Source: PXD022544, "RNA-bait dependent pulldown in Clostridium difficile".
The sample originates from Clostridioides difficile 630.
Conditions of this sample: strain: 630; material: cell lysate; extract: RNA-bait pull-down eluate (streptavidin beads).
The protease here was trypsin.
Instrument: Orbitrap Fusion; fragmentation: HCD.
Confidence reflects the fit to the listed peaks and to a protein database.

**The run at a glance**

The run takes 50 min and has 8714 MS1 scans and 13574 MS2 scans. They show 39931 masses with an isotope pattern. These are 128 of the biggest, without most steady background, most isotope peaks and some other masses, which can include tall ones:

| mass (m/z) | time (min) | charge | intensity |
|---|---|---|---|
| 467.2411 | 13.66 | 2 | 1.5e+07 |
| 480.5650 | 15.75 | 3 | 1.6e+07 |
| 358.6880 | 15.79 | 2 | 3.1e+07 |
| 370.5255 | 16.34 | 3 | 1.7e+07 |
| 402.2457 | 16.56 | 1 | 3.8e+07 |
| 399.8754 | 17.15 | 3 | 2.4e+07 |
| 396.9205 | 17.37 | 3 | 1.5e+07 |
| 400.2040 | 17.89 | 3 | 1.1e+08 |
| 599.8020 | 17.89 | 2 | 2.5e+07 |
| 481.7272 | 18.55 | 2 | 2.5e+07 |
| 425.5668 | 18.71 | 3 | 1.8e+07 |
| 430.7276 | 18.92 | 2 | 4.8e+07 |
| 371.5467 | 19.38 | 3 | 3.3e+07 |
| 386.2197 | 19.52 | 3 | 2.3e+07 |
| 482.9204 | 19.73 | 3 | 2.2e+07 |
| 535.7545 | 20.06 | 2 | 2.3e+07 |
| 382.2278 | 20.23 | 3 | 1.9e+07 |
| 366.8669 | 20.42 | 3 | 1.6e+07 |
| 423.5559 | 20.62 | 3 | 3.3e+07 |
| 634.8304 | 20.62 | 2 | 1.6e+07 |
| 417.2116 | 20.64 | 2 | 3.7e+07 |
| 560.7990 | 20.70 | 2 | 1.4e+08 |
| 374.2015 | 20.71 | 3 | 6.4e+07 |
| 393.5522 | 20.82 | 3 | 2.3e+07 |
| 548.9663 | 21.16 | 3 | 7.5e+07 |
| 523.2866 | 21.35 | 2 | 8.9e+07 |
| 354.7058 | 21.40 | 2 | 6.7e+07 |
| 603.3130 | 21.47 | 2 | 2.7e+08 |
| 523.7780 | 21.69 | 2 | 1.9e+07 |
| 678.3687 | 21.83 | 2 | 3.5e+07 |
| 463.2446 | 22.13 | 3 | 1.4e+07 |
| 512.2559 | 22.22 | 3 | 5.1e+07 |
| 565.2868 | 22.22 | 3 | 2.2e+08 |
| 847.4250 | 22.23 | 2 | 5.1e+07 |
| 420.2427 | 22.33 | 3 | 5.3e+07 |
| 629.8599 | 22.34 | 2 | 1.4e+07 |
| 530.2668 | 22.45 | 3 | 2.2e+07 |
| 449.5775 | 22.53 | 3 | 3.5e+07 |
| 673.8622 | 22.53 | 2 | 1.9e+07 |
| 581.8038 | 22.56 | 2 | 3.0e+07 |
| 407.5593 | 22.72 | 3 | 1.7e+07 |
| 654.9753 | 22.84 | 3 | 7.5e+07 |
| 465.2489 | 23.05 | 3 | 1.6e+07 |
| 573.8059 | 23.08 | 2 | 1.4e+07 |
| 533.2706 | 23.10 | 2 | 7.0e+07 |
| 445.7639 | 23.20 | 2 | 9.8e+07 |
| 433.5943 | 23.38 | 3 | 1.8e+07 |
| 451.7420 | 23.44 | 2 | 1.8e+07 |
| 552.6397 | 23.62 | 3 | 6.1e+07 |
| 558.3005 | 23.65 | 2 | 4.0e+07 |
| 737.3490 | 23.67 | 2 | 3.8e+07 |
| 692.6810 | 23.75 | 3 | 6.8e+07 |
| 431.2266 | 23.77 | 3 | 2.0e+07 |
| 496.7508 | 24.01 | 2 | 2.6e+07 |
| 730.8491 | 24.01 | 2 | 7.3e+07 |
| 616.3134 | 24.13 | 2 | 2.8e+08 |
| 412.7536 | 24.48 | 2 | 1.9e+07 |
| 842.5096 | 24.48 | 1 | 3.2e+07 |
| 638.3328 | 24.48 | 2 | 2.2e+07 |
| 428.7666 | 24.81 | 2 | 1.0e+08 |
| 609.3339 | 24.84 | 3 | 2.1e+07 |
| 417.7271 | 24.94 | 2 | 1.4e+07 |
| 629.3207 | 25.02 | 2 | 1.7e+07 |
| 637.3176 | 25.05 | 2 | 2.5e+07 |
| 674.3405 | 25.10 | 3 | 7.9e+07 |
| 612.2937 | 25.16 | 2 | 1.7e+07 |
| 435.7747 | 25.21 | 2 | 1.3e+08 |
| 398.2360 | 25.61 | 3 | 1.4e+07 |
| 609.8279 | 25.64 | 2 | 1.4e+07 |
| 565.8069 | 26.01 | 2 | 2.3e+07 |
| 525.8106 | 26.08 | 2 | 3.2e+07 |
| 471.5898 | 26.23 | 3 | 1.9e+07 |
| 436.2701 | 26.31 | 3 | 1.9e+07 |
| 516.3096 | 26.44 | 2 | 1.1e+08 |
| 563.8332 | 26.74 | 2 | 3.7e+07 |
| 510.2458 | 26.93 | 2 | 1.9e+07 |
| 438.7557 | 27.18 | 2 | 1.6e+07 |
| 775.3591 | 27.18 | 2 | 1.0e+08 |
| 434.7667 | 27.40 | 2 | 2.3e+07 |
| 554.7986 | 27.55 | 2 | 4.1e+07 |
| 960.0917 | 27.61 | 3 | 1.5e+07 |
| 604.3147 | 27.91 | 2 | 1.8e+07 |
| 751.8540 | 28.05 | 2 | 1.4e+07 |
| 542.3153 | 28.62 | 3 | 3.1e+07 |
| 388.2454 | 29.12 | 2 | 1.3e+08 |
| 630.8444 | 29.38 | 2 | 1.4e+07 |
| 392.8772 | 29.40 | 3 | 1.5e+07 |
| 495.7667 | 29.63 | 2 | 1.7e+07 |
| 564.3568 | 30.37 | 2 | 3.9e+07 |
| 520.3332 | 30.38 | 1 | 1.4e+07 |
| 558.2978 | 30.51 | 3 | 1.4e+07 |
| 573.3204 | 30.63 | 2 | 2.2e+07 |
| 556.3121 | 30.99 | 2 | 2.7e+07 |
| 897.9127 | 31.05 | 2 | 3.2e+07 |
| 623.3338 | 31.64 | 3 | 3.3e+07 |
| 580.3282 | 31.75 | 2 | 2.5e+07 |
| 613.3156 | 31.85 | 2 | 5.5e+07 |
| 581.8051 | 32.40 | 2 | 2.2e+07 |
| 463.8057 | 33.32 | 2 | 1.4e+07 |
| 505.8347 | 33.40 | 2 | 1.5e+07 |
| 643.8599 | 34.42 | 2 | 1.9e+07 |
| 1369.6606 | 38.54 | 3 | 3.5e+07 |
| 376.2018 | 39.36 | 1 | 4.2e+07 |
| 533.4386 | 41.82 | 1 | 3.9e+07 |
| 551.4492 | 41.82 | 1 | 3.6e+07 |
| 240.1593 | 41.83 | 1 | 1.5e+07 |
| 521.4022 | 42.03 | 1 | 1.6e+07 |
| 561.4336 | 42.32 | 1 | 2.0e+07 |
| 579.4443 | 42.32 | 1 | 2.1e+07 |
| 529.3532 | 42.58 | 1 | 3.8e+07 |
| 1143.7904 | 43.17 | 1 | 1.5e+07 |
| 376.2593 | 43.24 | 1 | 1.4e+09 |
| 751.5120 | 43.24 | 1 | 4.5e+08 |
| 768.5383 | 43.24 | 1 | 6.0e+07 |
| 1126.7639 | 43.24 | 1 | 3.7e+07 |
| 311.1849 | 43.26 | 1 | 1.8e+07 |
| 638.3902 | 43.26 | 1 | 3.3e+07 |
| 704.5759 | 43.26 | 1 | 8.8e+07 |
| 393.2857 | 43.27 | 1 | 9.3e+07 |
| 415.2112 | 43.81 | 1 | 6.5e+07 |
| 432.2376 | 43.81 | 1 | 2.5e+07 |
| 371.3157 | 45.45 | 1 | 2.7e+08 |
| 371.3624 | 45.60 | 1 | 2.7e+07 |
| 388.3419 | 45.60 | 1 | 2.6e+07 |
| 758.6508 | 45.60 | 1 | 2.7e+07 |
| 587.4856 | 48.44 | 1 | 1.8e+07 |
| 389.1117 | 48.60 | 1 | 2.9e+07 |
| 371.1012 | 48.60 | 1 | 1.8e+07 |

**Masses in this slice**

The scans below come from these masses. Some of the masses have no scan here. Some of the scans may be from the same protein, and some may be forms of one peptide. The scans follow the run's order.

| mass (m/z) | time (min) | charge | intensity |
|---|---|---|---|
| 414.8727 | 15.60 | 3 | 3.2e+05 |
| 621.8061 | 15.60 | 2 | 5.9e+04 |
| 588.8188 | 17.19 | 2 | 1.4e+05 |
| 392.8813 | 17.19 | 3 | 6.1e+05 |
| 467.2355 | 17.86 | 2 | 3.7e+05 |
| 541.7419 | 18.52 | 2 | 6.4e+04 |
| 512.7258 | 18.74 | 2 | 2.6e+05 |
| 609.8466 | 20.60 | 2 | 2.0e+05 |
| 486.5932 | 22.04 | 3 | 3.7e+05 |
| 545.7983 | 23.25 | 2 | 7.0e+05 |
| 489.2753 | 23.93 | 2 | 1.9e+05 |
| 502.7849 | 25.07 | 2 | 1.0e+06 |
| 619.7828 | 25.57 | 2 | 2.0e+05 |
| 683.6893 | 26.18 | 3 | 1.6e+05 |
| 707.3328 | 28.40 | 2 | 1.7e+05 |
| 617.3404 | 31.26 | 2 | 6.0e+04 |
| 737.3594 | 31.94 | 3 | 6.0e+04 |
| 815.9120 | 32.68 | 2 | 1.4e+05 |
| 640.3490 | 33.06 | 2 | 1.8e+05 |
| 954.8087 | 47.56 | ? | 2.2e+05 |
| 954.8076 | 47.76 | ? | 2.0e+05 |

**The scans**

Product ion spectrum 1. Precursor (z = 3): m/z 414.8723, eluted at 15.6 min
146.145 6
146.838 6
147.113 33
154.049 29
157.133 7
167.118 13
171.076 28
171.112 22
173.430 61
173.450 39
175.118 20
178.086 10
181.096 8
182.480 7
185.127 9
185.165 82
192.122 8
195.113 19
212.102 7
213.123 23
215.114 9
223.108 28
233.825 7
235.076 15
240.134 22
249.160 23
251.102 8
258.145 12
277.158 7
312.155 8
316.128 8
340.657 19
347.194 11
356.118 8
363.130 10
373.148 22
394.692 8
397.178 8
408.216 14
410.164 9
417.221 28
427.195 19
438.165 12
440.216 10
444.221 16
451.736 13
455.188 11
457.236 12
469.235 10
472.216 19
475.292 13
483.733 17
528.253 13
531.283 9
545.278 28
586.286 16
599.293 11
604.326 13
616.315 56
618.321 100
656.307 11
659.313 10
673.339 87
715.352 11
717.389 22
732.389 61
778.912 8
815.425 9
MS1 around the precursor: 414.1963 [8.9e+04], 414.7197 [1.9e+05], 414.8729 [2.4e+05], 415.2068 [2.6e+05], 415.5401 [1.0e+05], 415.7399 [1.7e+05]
Sequences that fit:
* IYSM(+15.99)GAEKAEK: almost certain, 99%
Peak identities: 147.113 -> y1 | 249.160 -> a2 | 258.145 -> y2-H2O | 277.158 -> b2 | 347.194 -> y3 | 408.216 -> y8-CH4SO(2+) | 440.216 -> y8(2+) | 451.736 -> y9-CH4SO(2+) | 475.292 -> y4 | 483.733 -> y9(2+) | 604.326 -> y5 | 715.352 -> y7-NH3 | 732.389 -> y7 | 815.425 -> y8-CH4SO

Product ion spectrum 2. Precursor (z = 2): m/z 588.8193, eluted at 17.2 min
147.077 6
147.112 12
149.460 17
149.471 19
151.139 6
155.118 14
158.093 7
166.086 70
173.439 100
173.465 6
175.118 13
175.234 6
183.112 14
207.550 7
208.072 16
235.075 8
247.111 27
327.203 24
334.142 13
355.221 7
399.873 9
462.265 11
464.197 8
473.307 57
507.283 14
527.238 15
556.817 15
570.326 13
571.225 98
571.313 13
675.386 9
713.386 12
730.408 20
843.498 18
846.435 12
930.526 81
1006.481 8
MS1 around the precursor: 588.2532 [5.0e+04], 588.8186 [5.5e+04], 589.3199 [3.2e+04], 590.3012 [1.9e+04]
Sequences that fit:
* VM(+15.99)SLQEPTKK: almost certain, 99%
Peak identities: 147.112 -> y1 | 183.112 -> b2-CH4SO | 247.111 -> b2 | 327.203 -> internal PTK | 334.142 -> b3 | 473.307 -> y4 | 556.817 -> precursor-CH4SO(2+) | 713.386 -> y6-NH3 | 730.408 -> y6 | 843.498 -> y7 | 930.526 -> y8

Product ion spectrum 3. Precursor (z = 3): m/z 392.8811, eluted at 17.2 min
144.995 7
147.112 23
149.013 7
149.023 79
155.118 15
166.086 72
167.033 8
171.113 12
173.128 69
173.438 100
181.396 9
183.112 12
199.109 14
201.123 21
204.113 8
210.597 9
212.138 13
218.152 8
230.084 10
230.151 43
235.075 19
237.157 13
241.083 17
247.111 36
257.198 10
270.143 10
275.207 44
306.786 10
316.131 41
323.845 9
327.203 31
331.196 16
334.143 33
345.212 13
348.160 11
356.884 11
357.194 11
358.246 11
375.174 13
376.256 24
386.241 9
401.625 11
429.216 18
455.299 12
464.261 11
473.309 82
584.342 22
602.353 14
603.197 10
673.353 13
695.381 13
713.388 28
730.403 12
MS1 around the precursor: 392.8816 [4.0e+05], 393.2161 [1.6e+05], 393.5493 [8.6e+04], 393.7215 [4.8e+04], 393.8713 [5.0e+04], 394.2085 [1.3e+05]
Same neutral mass as scan 2, at another charge and at about the same time. The peaks in common include scan 2's b2, b3, y1, y4 and y6.
Sequences that fit:
* VM(+15.99)SLQEPTKK: almost certain, 99%
Peak identities: 147.112 -> y1 | 183.112 -> b2-CH4SO | 237.157 -> y4(2+) | 247.111 -> b2 | 257.198 -> y2-H2O | 270.143 -> b3-CH4SO | 275.207 -> y2 | 316.131 -> b3-H2O | 327.203 -> internal PTK | 334.143 -> b3 | 348.160 -> internal M(+15.99)SL | 357.194 -> y6-NH3(2+) | 358.246 -> y3-H2O | 376.256 -> y3 | 429.216 -> b4-H2O | 455.299 -> y4-H2O | 473.309 -> y4 | 584.342 -> y5-H2O | 602.353 -> y5 | 713.388 -> y6-NH3 | 730.403 -> y6

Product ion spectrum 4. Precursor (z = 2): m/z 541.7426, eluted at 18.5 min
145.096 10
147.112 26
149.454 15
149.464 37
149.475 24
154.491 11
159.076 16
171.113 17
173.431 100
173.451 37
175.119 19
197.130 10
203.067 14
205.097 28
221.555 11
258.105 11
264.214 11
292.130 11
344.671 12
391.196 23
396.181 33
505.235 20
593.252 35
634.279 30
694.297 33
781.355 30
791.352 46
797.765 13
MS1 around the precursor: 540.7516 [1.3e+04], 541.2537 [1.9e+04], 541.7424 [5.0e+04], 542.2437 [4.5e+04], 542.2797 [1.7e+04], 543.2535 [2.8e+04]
Sequences that fit:
* FGSPTSDSER: almost certain, 99%
Peak identities: 175.119 -> y1 | 205.097 -> b2 | 292.130 -> b3 | 391.196 -> y3 | 396.181 -> y7(2+) | 593.252 -> y5 | 694.297 -> y6 | 791.352 -> y7

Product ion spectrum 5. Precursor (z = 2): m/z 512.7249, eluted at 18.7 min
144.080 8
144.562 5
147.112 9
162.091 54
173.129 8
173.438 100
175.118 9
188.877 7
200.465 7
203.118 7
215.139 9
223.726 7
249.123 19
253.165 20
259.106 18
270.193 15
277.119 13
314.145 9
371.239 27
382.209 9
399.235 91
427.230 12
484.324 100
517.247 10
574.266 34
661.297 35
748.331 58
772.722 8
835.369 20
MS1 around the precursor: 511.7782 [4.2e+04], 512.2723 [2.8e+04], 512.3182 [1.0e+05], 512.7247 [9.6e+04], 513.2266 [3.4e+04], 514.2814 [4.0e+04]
Sequences that fit: no confident match

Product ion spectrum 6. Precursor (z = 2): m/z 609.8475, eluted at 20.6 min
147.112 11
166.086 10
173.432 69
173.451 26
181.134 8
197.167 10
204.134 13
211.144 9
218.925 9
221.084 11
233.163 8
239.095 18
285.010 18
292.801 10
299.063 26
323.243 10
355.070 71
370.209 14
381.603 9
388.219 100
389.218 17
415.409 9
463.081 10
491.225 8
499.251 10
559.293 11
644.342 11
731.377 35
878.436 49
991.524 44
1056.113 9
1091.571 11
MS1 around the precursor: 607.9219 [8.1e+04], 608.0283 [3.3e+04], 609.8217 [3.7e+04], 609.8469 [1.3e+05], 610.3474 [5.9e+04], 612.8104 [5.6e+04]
Sequences that fit:
* KVIFSGAQPSGK: almost certain, 99%
Peak identities: 147.112 -> y1 | 204.134 -> y2 | 211.144 -> b2-NH3 | 323.243 -> b3-H2O | 370.209 -> y4-H2O | 388.219 -> y4 | 499.251 -> y5-NH3 | 644.342 -> y7 | 731.377 -> y8 | 878.436 -> y9 | 991.524 -> y10

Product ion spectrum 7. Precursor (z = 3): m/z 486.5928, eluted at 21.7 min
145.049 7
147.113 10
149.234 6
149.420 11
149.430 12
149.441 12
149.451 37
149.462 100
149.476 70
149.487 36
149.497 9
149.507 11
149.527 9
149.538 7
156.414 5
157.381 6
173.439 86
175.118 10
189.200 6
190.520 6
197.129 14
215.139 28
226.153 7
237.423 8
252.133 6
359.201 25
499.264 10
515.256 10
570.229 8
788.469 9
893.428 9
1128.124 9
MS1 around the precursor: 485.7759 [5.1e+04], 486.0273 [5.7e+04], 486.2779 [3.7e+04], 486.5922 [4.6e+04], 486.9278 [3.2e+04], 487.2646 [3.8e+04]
Sequences that fit: no peptide assigned

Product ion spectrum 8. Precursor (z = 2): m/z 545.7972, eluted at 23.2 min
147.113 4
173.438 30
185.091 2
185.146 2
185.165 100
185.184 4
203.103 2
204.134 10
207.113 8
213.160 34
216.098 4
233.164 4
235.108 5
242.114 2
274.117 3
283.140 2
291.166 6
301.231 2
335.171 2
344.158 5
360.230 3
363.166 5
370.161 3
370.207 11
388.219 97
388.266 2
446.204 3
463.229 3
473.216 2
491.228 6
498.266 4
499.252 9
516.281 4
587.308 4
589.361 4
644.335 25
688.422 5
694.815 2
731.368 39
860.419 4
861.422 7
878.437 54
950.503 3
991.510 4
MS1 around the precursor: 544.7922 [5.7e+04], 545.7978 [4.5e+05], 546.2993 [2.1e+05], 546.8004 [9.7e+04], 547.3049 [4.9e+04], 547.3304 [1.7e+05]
Compared with scan 6, the neutral mass is about 128.10 Da lighter. Shared peaks include that scan's y1, y2, y4, y7, y8 and y9.
Sequences that fit:
* VIFSGAQPSGK: almost certain, 99%
Peak identities: 147.113 -> y1 | 185.091 -> internal PS | 185.165 -> a2 | 204.134 -> y2 | 207.113 -> internal FS-CO | 213.160 -> b2 | 216.098 -> internal SGA | 235.108 -> internal FS | 242.114 -> internal PSG | 291.166 -> y3 | 344.158 -> internal SGAQ | 360.230 -> b3 | 363.166 -> internal FSGA | 370.207 -> y4-H2O | 388.219 -> y4 | 498.266 -> y5-H2O | 499.252 -> y5-NH3 | 516.281 -> y5 | 644.335 -> y7 | 731.368 -> y8 | 860.419 -> y9-H2O | 878.437 -> y9

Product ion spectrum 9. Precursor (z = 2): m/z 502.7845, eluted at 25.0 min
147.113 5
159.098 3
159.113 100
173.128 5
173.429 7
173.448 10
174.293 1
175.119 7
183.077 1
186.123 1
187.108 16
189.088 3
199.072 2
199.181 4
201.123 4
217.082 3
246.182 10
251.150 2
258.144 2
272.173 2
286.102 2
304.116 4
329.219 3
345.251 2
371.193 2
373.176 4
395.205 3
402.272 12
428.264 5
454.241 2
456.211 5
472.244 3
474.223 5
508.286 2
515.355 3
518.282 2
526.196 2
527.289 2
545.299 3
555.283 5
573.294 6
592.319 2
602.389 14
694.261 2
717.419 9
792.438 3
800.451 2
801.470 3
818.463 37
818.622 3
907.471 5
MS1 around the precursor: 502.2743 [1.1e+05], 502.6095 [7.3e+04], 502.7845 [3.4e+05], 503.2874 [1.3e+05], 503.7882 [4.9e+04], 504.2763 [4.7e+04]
Sequences that fit:
* SVTDSLGVVK: almost certain, 99%
Peak identities: 147.113 -> y1 | 159.113 -> a2 | 173.128 -> internal VT-CO | 187.108 -> b2 | 189.088 -> internal TD-CO | 199.072 -> internal TD-H2O | 201.123 -> internal VT | 217.082 -> internal TD | 246.182 -> y2 | 258.144 -> internal SLG | 286.102 -> internal TDS-H2O | 304.116 -> internal TDS | 345.251 -> y3 | 373.176 -> internal DSLG | 402.272 -> y4 | 515.355 -> y5 | 602.389 -> y6 | 717.419 -> y7 | 800.451 -> y8-H2O | 818.463 -> y8

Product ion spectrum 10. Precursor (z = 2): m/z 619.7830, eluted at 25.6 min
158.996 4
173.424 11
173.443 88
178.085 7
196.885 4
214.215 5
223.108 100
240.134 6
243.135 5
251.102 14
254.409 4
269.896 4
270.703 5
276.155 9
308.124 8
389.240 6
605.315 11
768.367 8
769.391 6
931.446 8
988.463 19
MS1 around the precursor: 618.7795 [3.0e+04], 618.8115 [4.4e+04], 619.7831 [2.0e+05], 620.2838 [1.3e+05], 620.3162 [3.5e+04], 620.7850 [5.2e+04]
Sequences that fit:
* SYGYYSELEK: almost certain, 99%
Peak identities: 223.108 -> a2 | 243.135 -> internal EL | 251.102 -> b2 | 276.155 -> y2 | 308.124 -> b3 | 389.240 -> y3 | 605.315 -> y5 | 931.446 -> y7 | 988.463 -> y8

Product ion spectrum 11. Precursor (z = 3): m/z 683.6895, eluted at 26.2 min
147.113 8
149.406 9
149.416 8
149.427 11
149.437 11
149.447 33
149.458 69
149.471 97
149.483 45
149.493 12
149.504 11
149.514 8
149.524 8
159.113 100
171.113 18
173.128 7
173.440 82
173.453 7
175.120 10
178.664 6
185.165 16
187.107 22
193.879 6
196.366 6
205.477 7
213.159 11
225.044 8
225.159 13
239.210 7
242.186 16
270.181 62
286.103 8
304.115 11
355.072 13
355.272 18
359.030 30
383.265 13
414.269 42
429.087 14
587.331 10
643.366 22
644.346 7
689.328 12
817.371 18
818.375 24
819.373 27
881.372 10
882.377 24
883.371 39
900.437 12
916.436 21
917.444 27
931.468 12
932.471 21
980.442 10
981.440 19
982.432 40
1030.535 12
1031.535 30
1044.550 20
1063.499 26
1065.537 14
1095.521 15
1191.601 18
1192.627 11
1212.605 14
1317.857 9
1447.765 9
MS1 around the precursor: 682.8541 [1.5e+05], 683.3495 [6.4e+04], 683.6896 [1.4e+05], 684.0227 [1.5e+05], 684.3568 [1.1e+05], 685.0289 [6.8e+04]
Sequences that fit:
* SVTDSLGVVKYNDEQPGIK: highly likely, 85%
Peak identities: 147.113 -> y1 | 159.113 -> y3(2+) | 187.107 -> b2 | 242.186 -> y2-H2O | 414.269 -> y4 | 900.437 -> y8 | 1063.499 -> y9 | 1191.601 -> y10

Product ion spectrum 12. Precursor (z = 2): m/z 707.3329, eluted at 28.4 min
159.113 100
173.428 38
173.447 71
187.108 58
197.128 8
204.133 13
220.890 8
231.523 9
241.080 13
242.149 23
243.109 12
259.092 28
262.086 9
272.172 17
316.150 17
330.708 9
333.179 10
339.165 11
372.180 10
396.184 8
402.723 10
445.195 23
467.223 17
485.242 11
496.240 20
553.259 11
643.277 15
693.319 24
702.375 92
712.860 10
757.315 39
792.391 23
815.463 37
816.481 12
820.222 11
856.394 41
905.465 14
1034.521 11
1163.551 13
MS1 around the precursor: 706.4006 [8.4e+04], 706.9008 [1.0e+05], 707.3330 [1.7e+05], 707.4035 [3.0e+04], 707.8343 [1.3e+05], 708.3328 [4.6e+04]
Sequences that fit:
* SVEEIVNM(+15.99)YEGK: almost certain, 99%
Peak identities: 159.113 -> a2 | 187.108 -> b2 | 204.133 -> y2 | 316.150 -> b3 | 333.179 -> y3 | 372.180 -> internal EEI | 445.195 -> b4 | 485.242 -> y8(2+) | 496.240 -> y4 | 643.277 -> y5 | 693.319 -> y6-CH4SO | 757.315 -> y6 | 792.391 -> y7-CH4SO | 856.394 -> y7 | 1034.521 -> y9-CH4SO

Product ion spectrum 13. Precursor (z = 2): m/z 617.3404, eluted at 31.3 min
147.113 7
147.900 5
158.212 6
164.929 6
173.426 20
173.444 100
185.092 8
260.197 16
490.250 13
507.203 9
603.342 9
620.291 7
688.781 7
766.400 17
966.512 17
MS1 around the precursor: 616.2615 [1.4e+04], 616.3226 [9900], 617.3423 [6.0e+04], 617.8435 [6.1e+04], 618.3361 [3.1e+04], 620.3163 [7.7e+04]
Sequences that fit:
* LGPSLYIDDIK: almost certain, 99%
Peak identities: 147.113 -> y1 | 260.197 -> y2 | 490.250 -> y4 | 603.342 -> y5 | 766.400 -> y6 | 966.512 -> y8

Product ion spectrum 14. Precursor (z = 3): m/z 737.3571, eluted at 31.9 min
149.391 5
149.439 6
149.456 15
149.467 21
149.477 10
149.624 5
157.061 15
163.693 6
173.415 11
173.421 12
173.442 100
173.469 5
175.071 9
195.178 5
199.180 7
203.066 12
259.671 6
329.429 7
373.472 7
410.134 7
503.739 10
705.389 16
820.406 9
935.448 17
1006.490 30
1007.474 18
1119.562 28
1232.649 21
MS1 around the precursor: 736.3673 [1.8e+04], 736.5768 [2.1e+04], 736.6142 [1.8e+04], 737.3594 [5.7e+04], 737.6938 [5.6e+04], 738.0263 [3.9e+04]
Sequences that fit:
* SDSNENAFILLADDSDSIKR: highly likely, 90%
Peak identities: 175.071 -> a2 | 203.066 -> b2 | 503.739 -> y9(2+) | 705.389 -> y6 | 820.406 -> y7 | 935.448 -> y8 | 1006.490 -> y9 | 1119.562 -> y10 | 1232.649 -> y11

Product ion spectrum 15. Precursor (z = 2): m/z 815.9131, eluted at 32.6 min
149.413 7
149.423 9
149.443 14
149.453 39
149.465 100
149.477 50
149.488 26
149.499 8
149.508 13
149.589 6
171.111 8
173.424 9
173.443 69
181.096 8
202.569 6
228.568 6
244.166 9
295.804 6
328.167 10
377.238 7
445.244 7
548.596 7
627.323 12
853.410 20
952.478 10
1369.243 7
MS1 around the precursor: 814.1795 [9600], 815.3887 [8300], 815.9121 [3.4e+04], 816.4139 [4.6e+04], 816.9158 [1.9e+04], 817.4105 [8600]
Sequences that fit:
* FSPTFVVPEGYYPK: highly likely, 90%
Peak identities: 244.166 -> y2 | 627.323 -> y5 | 853.410 -> y7 | 952.478 -> y8

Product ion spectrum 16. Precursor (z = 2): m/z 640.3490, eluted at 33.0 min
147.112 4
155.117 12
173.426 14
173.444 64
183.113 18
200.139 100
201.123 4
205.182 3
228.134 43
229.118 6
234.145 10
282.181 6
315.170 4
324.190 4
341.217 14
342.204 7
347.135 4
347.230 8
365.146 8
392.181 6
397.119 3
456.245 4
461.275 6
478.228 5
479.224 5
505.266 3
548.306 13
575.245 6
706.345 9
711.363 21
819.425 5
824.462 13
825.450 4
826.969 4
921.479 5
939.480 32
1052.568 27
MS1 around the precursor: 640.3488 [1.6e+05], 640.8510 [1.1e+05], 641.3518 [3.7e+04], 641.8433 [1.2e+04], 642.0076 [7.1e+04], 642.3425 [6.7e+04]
Sequences that fit:
* NLIDIYSNLSK: almost certain, 99%
Peak identities: 147.112 -> y1 | 183.113 -> internal LS-H2O | 200.139 -> a2 | 201.123 -> internal LS | 228.134 -> b2 | 229.118 -> internal ID | 234.145 -> y2 | 324.190 -> b3-NH3 | 341.217 -> b3 | 342.204 -> internal LID | 347.135 -> internal YSN-H2O | 347.230 -> y3 | 365.146 -> internal YSN | 392.181 -> internal DIY | 456.245 -> b4 | 461.275 -> y4 | 478.228 -> internal IYSN | 505.266 -> internal IDIY | 548.306 -> y5 | 711.363 -> y6 | 819.425 -> b7 | 824.462 -> y7 | 921.479 -> y8-H2O | 939.480 -> y8 | 1052.568 -> y9

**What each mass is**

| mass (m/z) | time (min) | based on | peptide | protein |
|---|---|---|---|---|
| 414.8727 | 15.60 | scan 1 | IYSM(+15.99)GAEKAEK | trpS |
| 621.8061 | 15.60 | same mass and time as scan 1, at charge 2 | IYSM(+15.99)GAEKAEK | trpS |
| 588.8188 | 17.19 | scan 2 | VM(+15.99)SLQEPTKK | trpS |
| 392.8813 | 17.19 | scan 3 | VM(+15.99)SLQEPTKK | trpS |
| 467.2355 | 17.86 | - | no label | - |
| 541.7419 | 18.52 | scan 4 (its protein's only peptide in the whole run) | FGSPTSDSER | tRNA-binding protein (Q184F3) (rests on one peptide) |
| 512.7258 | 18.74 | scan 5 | no label | - |
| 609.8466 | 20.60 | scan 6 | KVIFSGAQPSGK | trpS |
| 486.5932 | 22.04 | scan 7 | no label | - |
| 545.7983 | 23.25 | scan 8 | VIFSGAQPSGK | trpS |
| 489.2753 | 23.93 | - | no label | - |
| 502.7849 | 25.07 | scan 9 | SVTDSLGVVK | trpS |
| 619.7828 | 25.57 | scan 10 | SYGYYSELEK | Metallo-hydrolase/oxidoreductase (Q189N7) |
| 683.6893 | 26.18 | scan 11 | SVTDSLGVVKYNDEQPGIK | trpS |
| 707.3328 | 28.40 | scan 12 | SVEEIVNM(+15.99)YEGK | trpS |
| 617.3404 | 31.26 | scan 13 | LGPSLYIDDIK | Metallo-hydrolase/oxidoreductase (Q189N7) |
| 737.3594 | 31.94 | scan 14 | SDSNENAFILLADDSDSIKR | trpS |
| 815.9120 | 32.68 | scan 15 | FSPTFVVPEGYYPK | trpS |
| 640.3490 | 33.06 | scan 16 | NLIDIYSNLSK | trpS |
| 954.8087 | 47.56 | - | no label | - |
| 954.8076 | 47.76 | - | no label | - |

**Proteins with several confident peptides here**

- Scans 1, 2, 3, 6, 8, 9, 11, 12, 14, 15 and 16: 10 peptides of Tryptophan--tRNA ligase (trpS, Q182U4). These scans cover residues 5-16, 169-182, 187-196, 200-219, 224-253, 255-266 and 303-313 of its 333 residues.
- Scans 10 and 13: 2 peptides of Metallo-hydrolase/oxidoreductase (CD630_06920, Q189N7). These scans cover residues 37-47 and 248-257 of its 273 residues.